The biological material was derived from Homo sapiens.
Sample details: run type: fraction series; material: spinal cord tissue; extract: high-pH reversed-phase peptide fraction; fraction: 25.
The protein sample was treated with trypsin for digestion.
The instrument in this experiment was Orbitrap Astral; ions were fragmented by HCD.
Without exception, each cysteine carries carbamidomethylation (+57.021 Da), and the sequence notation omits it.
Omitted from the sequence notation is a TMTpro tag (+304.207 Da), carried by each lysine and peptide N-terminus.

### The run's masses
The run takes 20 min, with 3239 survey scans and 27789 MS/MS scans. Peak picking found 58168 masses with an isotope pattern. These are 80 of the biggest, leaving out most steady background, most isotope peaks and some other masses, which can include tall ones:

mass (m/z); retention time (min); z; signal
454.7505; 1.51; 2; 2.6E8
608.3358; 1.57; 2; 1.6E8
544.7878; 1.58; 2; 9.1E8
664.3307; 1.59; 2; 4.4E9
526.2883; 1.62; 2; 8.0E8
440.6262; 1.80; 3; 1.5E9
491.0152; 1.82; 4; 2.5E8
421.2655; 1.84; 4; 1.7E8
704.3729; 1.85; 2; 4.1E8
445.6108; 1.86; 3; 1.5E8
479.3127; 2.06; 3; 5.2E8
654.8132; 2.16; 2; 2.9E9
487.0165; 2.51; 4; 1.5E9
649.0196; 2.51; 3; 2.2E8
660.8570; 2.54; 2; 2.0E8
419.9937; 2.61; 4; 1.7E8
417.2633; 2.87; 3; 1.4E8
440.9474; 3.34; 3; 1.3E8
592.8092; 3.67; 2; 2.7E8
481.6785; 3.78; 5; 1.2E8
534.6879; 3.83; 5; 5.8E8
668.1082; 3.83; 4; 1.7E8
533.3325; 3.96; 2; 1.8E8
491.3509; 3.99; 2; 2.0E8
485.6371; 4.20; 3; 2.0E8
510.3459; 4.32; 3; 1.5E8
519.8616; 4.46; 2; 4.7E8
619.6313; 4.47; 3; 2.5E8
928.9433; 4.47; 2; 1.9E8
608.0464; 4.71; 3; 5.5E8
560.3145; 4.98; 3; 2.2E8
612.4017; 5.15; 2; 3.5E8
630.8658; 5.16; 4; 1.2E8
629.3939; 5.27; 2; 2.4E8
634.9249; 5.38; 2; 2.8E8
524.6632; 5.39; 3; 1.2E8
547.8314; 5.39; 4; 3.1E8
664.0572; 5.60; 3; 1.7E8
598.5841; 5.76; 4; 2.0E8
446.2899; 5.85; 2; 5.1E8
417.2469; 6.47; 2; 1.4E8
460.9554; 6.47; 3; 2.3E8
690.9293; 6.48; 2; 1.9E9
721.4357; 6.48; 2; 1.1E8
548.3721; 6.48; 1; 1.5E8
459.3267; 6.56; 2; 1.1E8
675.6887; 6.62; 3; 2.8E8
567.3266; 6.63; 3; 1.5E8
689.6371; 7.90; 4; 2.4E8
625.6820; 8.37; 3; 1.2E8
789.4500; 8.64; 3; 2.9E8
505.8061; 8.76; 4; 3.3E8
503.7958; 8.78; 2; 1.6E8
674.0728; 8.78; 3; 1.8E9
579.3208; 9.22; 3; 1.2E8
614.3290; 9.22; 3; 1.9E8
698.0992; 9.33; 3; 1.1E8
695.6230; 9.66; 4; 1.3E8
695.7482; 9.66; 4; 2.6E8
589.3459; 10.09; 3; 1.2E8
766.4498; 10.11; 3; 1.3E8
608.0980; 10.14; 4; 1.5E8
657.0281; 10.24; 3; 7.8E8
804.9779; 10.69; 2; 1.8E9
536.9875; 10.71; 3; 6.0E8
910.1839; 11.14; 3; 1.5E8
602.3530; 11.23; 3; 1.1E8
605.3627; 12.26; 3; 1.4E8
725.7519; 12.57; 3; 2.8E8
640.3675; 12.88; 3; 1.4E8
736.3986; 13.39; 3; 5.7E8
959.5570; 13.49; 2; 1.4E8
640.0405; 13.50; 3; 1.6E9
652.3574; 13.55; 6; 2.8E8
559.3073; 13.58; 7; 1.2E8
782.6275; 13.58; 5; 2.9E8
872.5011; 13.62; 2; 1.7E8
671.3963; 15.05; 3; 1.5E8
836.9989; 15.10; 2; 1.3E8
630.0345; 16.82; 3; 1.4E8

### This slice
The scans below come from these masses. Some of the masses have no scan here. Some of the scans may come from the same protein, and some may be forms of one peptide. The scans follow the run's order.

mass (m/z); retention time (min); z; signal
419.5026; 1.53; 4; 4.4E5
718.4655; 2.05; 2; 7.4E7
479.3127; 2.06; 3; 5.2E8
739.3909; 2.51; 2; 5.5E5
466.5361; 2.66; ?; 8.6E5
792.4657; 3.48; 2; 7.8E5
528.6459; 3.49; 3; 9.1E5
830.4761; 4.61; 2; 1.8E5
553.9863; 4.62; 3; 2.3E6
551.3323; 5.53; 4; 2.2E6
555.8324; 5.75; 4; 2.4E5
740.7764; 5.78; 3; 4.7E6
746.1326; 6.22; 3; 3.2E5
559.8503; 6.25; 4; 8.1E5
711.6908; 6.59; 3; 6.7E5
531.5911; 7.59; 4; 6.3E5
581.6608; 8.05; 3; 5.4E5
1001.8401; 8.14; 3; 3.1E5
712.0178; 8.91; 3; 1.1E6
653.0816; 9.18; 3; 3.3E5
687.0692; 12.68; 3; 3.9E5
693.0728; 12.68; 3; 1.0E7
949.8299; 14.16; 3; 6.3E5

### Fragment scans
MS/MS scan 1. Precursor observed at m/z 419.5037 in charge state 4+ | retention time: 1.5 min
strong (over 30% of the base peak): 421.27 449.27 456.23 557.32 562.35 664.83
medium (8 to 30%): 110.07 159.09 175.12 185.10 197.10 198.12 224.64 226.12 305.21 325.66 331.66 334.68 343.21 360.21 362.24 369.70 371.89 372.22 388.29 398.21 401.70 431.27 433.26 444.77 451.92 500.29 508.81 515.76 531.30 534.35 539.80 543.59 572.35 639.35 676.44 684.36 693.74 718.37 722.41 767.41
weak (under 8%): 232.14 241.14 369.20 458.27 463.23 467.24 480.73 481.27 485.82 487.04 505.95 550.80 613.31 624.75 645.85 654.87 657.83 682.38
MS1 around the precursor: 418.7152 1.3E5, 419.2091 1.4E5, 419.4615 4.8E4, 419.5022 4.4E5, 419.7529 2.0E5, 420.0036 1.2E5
Call: GSLPQKSHGR, firm, 99%
Protein: Myelin basic protein (MBP, P02686)
Peak identities:
* 175.12 = y1+ +R
* 232.14 = y2+ +G
* 369.20 = y3+ +H
* 185.10 = y3++
* 456.23 = y4+ +S
* 444.77 = y5++ +K
* 557.32 = y7++ +PQ
* 371.89 = y7+++
* 362.24 = b1+ +G
* 449.27 = b2+ +S
* 562.35 = b3+ +L
* 500.29 = y6-NH3++
* 421.27 = a2+
* 534.35 = a3+
* 198.12 = int(PQ-CO)
* 226.12 = int(PQ)
* 110.07 = imm. H
* 305.21 = cleaved tag

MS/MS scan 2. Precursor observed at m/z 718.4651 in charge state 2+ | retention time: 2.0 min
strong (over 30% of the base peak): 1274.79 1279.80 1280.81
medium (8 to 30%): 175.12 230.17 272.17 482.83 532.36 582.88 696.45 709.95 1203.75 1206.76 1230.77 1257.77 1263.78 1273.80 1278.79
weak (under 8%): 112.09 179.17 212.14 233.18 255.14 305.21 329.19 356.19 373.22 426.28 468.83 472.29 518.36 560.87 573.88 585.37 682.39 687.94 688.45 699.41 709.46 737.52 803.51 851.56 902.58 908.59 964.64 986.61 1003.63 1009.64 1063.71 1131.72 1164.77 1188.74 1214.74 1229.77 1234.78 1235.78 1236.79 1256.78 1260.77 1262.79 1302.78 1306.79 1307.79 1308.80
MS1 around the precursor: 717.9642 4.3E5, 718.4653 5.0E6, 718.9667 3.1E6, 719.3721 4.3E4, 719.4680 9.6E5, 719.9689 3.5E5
Call: KNIVTPR, firm, 99%
Protein: Myelin basic protein (MBP, P02686)
Peak identities:
* 175.12 = y1+ +R
* 272.17 = y2+ +P
* 373.22 = y3+ +T
* 472.29 = y4+ +V
* 585.37 = y5+ +I
* 699.41 = y6+ +N
* 737.52 = b1+ +K
* 851.56 = b2+ +N
* 964.64 = b3+ +I
* 1063.71 = b4+ +V
* 532.36 = b4++
* 582.88 = b5++ +T
* 255.14 = y2-NH3+
* 356.19 = y3-NH3+
* 682.39 = y6-NH3+
* 573.88 = b5-H2O++
* 709.46 = prec-H2O++
* 709.95 = prec-NH3++
* 112.09 = imm. R-NH3
* 305.21 = cleaved tag

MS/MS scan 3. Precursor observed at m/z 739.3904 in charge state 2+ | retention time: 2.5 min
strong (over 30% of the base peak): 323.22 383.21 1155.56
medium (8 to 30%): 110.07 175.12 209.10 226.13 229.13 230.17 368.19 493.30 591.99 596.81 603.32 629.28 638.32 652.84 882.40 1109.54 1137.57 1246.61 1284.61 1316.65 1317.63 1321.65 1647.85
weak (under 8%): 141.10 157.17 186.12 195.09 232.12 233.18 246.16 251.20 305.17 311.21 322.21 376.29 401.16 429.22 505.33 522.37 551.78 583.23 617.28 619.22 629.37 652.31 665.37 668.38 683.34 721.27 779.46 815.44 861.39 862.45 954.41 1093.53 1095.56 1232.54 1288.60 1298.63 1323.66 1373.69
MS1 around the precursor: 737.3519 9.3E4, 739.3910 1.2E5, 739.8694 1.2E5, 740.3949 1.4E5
Call: LATASTMDHAR, tentative, 55%
Protein: Myelin basic protein (MBP, P02686), if the peptide is right
Peak identities:
* 175.12 = y1+ +R
* 246.16 = y2+ +A
* 383.21 = y3+ +H
* 629.28 = y5+ +MD
* 1095.56 = b8+
* 229.13 = y2-NH3+
* 110.07 = imm. H

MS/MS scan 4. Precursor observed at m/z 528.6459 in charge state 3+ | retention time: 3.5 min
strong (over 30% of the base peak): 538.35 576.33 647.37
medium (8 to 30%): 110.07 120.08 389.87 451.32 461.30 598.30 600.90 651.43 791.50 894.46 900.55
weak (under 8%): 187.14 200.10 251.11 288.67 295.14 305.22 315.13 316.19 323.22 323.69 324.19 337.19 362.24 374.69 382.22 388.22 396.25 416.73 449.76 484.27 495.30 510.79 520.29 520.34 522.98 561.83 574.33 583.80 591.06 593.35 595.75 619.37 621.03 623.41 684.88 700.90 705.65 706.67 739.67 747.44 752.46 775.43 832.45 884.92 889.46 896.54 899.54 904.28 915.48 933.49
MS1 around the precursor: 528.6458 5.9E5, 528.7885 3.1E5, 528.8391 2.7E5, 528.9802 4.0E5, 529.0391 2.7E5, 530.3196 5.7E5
Call: GVDAQGTLSK, firm, 99%
Protein: Myelin basic protein (MBP, P02686)
Peak identities:
* 451.32 = y1+ +K
* 538.35 = y2+ +S
* 651.43 = y3+ +L
* 362.24 = b1+ +G
* 461.30 = b2+ +V
* 576.33 = b3+ +D
* 647.37 = b4+ +A
* 775.43 = b5+ +Q
* 832.45 = b6+ +G
* 933.49 = b7+ +T
* 520.34 = y2-H2O+
* 791.50 = y5-H2O+
* 396.25 = y5-H2O++
* 915.48 = b7-H2O+
* 619.37 = a4+
* 200.10 = int(AQ)
* 315.13 = int(DAQ)
* 305.22 = cleaved tag

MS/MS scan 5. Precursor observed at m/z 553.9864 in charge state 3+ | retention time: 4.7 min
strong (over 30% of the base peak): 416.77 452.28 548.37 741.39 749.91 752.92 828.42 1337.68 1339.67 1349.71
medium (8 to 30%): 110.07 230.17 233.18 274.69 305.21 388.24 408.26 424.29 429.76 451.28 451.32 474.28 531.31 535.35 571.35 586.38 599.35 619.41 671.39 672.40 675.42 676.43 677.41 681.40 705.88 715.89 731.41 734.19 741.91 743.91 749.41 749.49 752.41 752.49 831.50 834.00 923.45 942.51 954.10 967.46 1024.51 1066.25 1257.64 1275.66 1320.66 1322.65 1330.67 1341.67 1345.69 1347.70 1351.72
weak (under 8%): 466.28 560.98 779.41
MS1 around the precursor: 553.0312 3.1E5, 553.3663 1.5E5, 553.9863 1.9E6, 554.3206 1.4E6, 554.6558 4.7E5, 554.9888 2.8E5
Call: FFGGDRGAPK, firm, 99%
Protein: Myelin basic protein (MBP, P02686)
Peak identities:
* 451.32 = y1+ +K
* 548.37 = y2+ +P
* 274.69 = y2++
* 619.41 = y3+ +A
* 676.43 = y4+ +G
* 416.77 = y5++ +R
* 474.28 = y6++ +D
* 531.31 = y8++ +GG
* 452.28 = b1+ +F
* 599.35 = b2+ +F
* 828.42 = b5+ +GGD
* 408.26 = y5-NH3++
* 1024.51 = b7-NH3+
* 424.29 = a1+
* 571.35 = a2+
* 305.21 = cleaved tag

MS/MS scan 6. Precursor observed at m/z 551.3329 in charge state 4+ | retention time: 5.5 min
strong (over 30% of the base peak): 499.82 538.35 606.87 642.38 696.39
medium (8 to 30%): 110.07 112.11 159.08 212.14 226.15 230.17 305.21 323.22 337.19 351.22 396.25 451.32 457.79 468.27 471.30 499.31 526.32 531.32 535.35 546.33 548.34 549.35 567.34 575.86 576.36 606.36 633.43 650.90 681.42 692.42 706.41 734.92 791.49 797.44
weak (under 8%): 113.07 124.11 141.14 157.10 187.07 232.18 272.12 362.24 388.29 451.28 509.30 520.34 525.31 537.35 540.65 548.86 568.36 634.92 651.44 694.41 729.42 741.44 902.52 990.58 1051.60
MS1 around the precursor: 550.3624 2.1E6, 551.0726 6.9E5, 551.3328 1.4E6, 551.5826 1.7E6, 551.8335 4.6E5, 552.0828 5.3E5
Relative to scan 4, this peptide measures about 618.39 Da heavier. The peaks in common include that scan's b1+, y1+, y2+ and y3+.
Call: GFKGVDAQGT[Dehydrated]LSK, good, 90%
Protein: Myelin basic protein (MBP, P02686)
Peak identities:
* 451.32 = y1+ +K
* 538.35 = y2+ +S
* 651.44 = y3+ +L
* 791.49 = y5+ +GT[Dehydrated]
* 396.25 = y5++
* 990.58 = y7+ +AQ
* 362.24 = b1+ +G
* 509.30 = b2+ +F
* 471.30 = b3++ +K
* 499.82 = b4++ +G
* 549.35 = b5++ +V
* 606.87 = b6++ +D
* 642.38 = b7++ +A
* 706.41 = b8++ +Q
* 734.92 = b9++ +G
* 520.34 = y2-H2O+
* 633.43 = y3-H2O+
* 902.52 = y6-NH3+
* 451.28 = y6-H2O++
* 157.10 = int(GV)
* 159.08 = int(DA-CO)
* 187.07 = int(DA)
* 272.12 = int(GVD)
* 305.21 = cleaved tag

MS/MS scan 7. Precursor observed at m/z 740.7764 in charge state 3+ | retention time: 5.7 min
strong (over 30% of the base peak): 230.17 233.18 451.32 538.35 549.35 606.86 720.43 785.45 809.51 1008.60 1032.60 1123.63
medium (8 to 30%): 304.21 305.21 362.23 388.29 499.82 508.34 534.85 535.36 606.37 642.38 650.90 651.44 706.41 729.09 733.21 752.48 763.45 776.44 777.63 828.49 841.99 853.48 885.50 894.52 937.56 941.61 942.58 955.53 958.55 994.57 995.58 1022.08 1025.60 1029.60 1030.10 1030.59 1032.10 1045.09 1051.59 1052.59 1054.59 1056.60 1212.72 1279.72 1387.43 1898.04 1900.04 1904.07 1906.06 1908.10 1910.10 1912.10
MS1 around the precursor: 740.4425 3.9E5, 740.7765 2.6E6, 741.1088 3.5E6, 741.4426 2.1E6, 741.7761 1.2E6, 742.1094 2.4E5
Compared with scan 6, the neutral mass is about 18.00 Da heavier. Shared peaks include that scan's b4++, b5++, b6++, b7++, b8++, y1+, y2+ and y3+. Shifted by that mass: that scan's y5+ to 809.51, y7+ to 1008.60.
Call: GFKGVDAQGTLSK, firm, 99%
Protein: Myelin basic protein (MBP, P02686)
Peak identities:
* 451.32 = y1+ +K
* 538.35 = y2+ +S
* 651.44 = y3+ +L
* 752.48 = y4+ +T
* 809.51 = y5+ +G
* 937.56 = y6+ +Q
* 1008.60 = y7+ +A
* 1123.63 = y8+ +D
* 1279.72 = y10+ +GV
* 362.23 = b1+ +G
* 941.61 = b3+ +FK
* 499.82 = b4++ +G
* 549.35 = b5++ +V
* 1212.72 = b6+ +D
* 606.86 = b6++
* 642.38 = b7++ +A
* 706.41 = b8++ +Q
* 785.45 = b10++ +GT
* 841.99 = b11++ +L
* 885.50 = b12++ +S
* 776.44 = b10-H2O++
* 305.21 = cleaved tag

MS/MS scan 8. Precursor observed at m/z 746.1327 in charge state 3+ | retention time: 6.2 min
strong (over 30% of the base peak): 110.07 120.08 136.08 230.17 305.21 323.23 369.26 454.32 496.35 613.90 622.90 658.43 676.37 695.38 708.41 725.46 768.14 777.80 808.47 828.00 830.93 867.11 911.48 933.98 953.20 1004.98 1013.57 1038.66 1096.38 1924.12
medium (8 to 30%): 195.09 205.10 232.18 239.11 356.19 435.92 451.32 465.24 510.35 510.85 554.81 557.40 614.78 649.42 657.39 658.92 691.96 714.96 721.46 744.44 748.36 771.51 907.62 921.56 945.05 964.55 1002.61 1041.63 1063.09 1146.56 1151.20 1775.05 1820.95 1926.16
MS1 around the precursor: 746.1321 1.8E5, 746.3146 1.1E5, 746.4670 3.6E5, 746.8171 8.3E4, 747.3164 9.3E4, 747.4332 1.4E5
Call: KLGIHSALLDEK, firm, 99%
Protein: Glutaredoxin-related protein 5, mitochondrial (GLRX5, Q86SX6)
Peak identities:
* 451.32 = y1+ +K
* 695.38 = y3+ +DE
* 808.47 = y4+ +L
* 921.56 = y5+ +L
* 369.26 = b1++ +K
* 907.62 = b3+ +LG
* 454.32 = b3++
* 510.85 = b4++ +I
* 622.90 = b6++ +HS
* 658.43 = b7++ +A
* 714.96 = b8++ +L
* 771.51 = b9++ +L
* 613.90 = b6-H2O++
* 649.42 = b7-H2O++
* 110.07 = imm. H
* 305.21 = cleaved tag

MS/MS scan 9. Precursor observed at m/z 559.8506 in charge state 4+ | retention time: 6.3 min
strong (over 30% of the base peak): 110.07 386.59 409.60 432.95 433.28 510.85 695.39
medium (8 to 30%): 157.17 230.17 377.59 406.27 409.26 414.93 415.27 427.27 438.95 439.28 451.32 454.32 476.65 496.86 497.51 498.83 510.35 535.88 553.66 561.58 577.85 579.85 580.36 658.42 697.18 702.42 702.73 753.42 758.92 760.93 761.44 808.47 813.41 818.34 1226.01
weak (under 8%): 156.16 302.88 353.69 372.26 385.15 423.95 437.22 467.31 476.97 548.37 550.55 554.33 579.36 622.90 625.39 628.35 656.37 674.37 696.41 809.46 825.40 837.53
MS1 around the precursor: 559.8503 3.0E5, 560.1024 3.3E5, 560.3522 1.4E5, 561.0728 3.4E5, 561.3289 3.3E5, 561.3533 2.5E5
The same neutral mass as scan 8, at another charge and at about the same time. The peaks in common include that scan's b3++, b4++, b6++, b7++, y1+, y3+ and y4+.
Call: KLGIHSALLDEK, firm, 99%
Protein: Glutaredoxin-related protein 5, mitochondrial (GLRX5, Q86SX6)
Peak identities:
* 451.32 = y1+ +K
* 580.36 = y2+ +E
* 695.39 = y3+ +D
* 808.47 = y4+ +L
* 454.32 = b3++ +KLG
* 510.85 = b4++ +I
* 386.59 = b5+++ +H
* 622.90 = b6++ +S
* 658.42 = b7++ +A
* 439.28 = b7+++
* 476.97 = b8+++ +L
* 110.07 = imm. H

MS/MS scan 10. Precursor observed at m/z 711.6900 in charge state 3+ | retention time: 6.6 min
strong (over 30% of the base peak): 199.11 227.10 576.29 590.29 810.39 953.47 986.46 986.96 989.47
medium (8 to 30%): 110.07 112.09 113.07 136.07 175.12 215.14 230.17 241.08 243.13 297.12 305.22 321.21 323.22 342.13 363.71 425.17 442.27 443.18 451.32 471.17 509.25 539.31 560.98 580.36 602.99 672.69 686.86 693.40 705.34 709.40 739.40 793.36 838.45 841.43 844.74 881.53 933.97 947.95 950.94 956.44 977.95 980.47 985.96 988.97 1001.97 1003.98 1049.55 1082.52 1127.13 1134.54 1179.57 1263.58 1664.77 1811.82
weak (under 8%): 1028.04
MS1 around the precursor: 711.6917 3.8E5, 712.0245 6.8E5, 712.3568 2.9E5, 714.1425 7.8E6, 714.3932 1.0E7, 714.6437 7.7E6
Call: FSWGAEGQRPGFGYGGR, good, 90%
Protein: Myelin basic protein (MBP, P02686)
Peak identities:
* 175.12 = y1+ +R
* 509.25 = y5+
* 810.39 = y8+ +PGF
* 576.29 = y11++ +GQR
* 539.31 = b2+ +FS
* 841.43 = b13++
* 793.36 = y8-NH3+
* 1134.54 = y11-NH3+
* 1263.58 = y12-NH3+
* 112.09 = imm. R-NH3
* 136.07 = imm. Y
* 305.22 = cleaved tag

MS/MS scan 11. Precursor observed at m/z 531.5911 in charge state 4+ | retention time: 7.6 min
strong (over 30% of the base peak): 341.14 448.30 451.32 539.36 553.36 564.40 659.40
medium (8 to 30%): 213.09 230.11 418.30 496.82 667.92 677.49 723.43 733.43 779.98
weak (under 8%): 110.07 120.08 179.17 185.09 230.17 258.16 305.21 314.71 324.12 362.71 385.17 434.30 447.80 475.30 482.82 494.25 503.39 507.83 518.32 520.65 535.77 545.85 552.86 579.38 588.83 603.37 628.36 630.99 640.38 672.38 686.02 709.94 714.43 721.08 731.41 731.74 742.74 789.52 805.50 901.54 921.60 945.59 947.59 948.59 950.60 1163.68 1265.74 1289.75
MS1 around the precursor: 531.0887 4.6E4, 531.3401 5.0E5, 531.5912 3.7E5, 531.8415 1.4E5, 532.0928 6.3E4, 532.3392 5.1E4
Call: TGKPIPDQLLK as its M+1 isotope, firm, 99%
Protein: 3-hydroxyanthranilate 3,4-dioxygenase (HAAO, P46952)
Peak identities:
* 451.32 = y1+ +K
* 564.40 = y2+ +L
* 677.49 = y3+ +L
* 448.30 = b3++ +TGK
* 496.82 = b4++ +P
* 553.36 = b5++ +I
* 659.40 = b7++ +PD
* 723.43 = b8++ +Q
* 714.43 = b8-H2O++
* 185.09 = int(PD-CO)
* 213.09 = int(PD)
* 341.14 = int(PDQ)
* 305.21 = cleaved tag

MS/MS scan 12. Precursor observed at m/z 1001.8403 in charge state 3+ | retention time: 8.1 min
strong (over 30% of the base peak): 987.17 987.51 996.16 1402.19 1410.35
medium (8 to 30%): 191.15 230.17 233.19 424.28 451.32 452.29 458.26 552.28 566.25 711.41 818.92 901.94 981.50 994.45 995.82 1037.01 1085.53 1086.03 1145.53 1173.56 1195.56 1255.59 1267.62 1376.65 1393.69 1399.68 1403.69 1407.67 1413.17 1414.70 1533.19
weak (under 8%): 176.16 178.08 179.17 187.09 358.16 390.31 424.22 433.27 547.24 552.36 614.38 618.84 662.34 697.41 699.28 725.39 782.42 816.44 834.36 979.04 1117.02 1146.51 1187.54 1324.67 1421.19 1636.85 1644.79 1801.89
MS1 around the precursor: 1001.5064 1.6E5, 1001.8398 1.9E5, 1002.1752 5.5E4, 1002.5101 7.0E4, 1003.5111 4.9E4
Call: FSWGAEGQ[Deamidated]RPGFGYGGRASDYK as its M+1 isotope, tentative, 55%; FSWGAEGQRPGFGYGGRASDYK as its M+2 isotope, speculative, 15%
Protein: Myelin basic protein (MBP, P02686), if the peptide is right
Peak identities (top candidate):
* 451.32 = y1+ +K
* 614.38 = y2+ +Y
* 816.44 = y4+ +SD
* 452.29 = b1+ +F
* 725.39 = b3+ +SW
* 782.42 = b4+ +G
* 1324.67 = b9+
* 1267.62 = y21-NH3++
* 1403.69 = b10-H2O+
* 1085.53 = b18-NH3++
* 424.28 = a1+
* 697.41 = a3+
* 995.82 = prec-NH3+++
* 996.16 = prec-NH3+++ isotope
* 1086.03 = b18-NH3++ isotope

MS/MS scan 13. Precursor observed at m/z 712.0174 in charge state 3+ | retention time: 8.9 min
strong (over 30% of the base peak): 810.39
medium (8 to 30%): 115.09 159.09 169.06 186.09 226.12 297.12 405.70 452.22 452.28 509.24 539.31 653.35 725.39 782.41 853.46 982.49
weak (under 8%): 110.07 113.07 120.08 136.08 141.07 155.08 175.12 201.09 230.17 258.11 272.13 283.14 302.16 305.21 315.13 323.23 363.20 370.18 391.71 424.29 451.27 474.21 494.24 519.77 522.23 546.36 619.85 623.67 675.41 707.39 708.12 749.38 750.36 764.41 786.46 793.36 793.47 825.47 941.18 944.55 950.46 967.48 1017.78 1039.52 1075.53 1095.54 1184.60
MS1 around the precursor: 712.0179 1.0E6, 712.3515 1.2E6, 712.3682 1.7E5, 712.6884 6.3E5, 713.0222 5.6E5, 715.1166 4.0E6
Against scan 10, this peptide measures about 0.98 Da heavier. Shared peaks include that scan's b2+, y1+, y5+ and y8+.
Call: FSWGAEGQR[Deamidated]PGFGYGGR, good, 90%
Protein: Myelin basic protein (MBP, P02686)
Peak identities:
* 175.12 = y1+ +R
* 452.22 = y4+ +YGG
* 509.24 = y5+ +G
* 810.39 = y8+ +PGF
* 405.70 = y8++
* 967.48 = y9+ +R[Deamidated]
* 1095.54 = y10+ +Q
* 452.28 = b1+ +F
* 539.31 = b2+ +S
* 725.39 = b3+ +W
* 782.41 = b4+ +G
* 853.46 = b5+ +A
* 982.49 = b6+ +E
* 1039.52 = b7+ +G
* 272.13 = y3-NH3+
* 793.36 = y8-NH3+
* 950.46 = y9-NH3+
* 707.39 = b3-H2O+
* 764.41 = b4-H2O+
* 424.29 = a1+
* 155.08 = int(PG)
* 186.09 = int(GQ)
* 201.09 = int(AE)
* 258.11 = int(GAE)
* 297.12 = int(EGQ-H2O)
* 315.13 = int(EGQ)
* 522.23 = int(PGFGY)
* 120.08 = imm. F
* 136.08 = imm. Y
* 159.09 = imm. W
* 305.21 = cleaved tag

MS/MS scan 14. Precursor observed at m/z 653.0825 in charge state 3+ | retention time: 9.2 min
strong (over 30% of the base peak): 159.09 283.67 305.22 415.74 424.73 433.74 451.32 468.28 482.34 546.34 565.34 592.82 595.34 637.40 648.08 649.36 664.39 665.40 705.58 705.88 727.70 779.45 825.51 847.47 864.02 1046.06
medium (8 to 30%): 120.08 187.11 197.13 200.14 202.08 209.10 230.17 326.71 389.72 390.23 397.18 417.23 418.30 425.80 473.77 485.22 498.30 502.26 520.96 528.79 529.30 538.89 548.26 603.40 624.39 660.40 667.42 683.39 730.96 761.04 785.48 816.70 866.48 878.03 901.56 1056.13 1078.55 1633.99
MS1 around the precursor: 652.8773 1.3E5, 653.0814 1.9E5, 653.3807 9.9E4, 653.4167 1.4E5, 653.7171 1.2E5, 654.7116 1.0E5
Call: KILIEDWK, fair, 80%
Protein: Glucosidase 2 subunit beta (PRKCSH, P14314), if the peptide is right
Peak identities:
* 451.32 = y1+ +K
* 637.40 = y2+ +W
* 425.80 = b2++ +KI
* 482.34 = b3++ +L
* 538.89 = b4++ +I
* 603.40 = b5++ +E
* 159.09 = imm. W
* 305.22 = cleaved tag

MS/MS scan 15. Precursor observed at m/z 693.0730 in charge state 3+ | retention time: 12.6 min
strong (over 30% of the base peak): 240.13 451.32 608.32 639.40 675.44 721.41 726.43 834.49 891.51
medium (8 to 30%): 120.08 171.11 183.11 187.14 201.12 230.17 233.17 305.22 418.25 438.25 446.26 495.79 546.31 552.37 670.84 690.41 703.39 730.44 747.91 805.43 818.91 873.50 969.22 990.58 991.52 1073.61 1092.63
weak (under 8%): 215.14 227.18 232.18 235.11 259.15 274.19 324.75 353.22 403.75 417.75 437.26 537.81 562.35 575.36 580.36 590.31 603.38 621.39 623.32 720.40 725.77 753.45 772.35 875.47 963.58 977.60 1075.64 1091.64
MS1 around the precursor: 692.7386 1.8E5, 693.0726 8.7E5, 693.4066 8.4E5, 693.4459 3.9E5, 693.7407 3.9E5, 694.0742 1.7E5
Call: ESSIIGVTLFSSTK, firm, 99%
Protein: Quinone oxidoreductase (CRYZ, Q08257)
Peak identities:
* 451.32 = y1+ +K
* 552.37 = y2+ +T
* 639.40 = y3+ +S
* 726.43 = y4+ +S
* 873.50 = y5+ +F
* 608.32 = b3+ +ESS
* 721.41 = b4+ +I
* 834.49 = b5+ +I
* 891.51 = b6+ +G
* 990.58 = b7+ +V
* 621.39 = y3-H2O+
* 590.31 = b3-H2O+
* 703.39 = b4-H2O+
* 1073.61 = b8-H2O+
* 171.11 = int(IG)
* 183.11 = int(SI-H2O)
* 187.14 = int(TL-CO)
* 201.12 = int(SI)
* 215.14 = int(TL)
* 227.18 = int(II)
* 235.11 = int(FS)
* 120.08 = imm. F
* 305.22 = cleaved tag

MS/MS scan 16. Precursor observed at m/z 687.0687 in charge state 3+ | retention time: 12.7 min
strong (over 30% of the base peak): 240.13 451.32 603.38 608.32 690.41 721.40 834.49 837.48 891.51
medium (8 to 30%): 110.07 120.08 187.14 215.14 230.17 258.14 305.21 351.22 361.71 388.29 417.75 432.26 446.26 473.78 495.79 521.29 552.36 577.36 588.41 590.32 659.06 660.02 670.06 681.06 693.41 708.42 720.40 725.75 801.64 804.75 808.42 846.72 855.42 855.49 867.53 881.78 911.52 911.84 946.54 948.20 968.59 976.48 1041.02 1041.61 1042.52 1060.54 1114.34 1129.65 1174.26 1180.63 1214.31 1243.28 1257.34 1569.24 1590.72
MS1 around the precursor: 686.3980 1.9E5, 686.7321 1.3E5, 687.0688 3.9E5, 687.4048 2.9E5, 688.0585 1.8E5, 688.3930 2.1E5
Compared with scan 15, the neutral mass is about 18.01 Da lighter. Recurring here: scan 15's b3+, b4+, b5+, b6+, y1+ and y2+. Shifted by that mass: scan 15's y4+ to 708.42, y5+ to 855.49.
Call: ESSIIGVTLFSS[Dehydrated]TK, tentative, 55%; ESSIIGVTLFS[Dehydrated]STK, speculative, 30%
Protein: Quinone oxidoreductase (CRYZ, Q08257)
Peak identities (top candidate):
* 451.32 = y1+ +K
* 552.36 = y2+ +T
* 708.42 = y4+ +SS[Dehydrated]
* 855.49 = y5+ +F
* 521.29 = b2+ +ES
* 608.32 = b3+ +S
* 721.40 = b4+ +I
* 834.49 = b5+ +I
* 891.51 = b6+ +G
* 603.38 = y3-H2O+
* 690.41 = y4-H2O+
* 837.48 = y5-H2O+
* 693.41 = a4+
* 681.06 = prec-H2O+++
* 187.14 = int(TL-CO)
* 215.14 = int(TL)
* 240.13 = int(GVT-H2O)
* 258.14 = int(GVT)
* 120.08 = imm. F
* 305.21 = cleaved tag

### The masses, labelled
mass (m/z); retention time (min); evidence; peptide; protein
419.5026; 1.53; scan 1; GSLPQKSHGR; MBP
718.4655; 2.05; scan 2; KNIVTPR; MBP
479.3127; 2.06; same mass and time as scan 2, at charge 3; KNIVTPR; MBP
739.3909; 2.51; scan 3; LATASTMDHAR (uncertain); MBP, if the peptide is right
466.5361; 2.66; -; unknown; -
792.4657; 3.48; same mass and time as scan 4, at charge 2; GVDAQGTLSK; MBP
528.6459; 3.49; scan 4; GVDAQGTLSK; MBP
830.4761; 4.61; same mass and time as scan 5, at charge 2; FFGGDRGAPK; MBP
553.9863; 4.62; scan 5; FFGGDRGAPK; MBP
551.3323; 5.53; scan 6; GFKGVDAQGT[Dehydrated]LSK; MBP
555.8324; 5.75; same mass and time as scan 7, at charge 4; GFKGVDAQGTLSK; MBP
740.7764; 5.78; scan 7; GFKGVDAQGTLSK; MBP
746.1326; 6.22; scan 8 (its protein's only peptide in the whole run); KLGIHSALLDEK; GLRX5 (rests on one peptide)
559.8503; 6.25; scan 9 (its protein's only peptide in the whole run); KLGIHSALLDEK; GLRX5 (rests on one peptide)
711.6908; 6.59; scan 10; FSWGAEGQRPGFGYGGR; MBP
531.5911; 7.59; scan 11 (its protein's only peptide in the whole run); TGKPIPDQLLK as its M+1 isotope; HAAO (rests on one peptide)
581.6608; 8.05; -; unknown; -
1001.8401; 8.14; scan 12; FSWGAEGQ[Deamidated]RPGFGYGGRASDYK as its M+1 isotope (uncertain); MBP, if the peptide is right
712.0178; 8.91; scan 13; FSWGAEGQR[Deamidated]PGFGYGGR; MBP
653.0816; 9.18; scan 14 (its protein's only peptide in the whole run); KILIEDWK (uncertain); PRKCSH, if the peptide is right (rests on one peptide)
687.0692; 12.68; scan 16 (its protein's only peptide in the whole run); ESSIIGVTLFSS[Dehydrated]TK (site uncertain); CRYZ (rests on one peptide)
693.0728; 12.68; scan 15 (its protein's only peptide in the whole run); ESSIIGVTLFSSTK; CRYZ (rests on one peptide)
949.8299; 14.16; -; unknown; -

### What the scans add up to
- Scans 1, 2, 4, 5, 6, 7, 10 and 13: 6 peptides of Myelin basic protein (MBP, P02686). These scans cover residues 178-187, 204-213, 225-231, 248-264 and 274-286 of its 304 residues. Scans 3 and 12 may belong here too.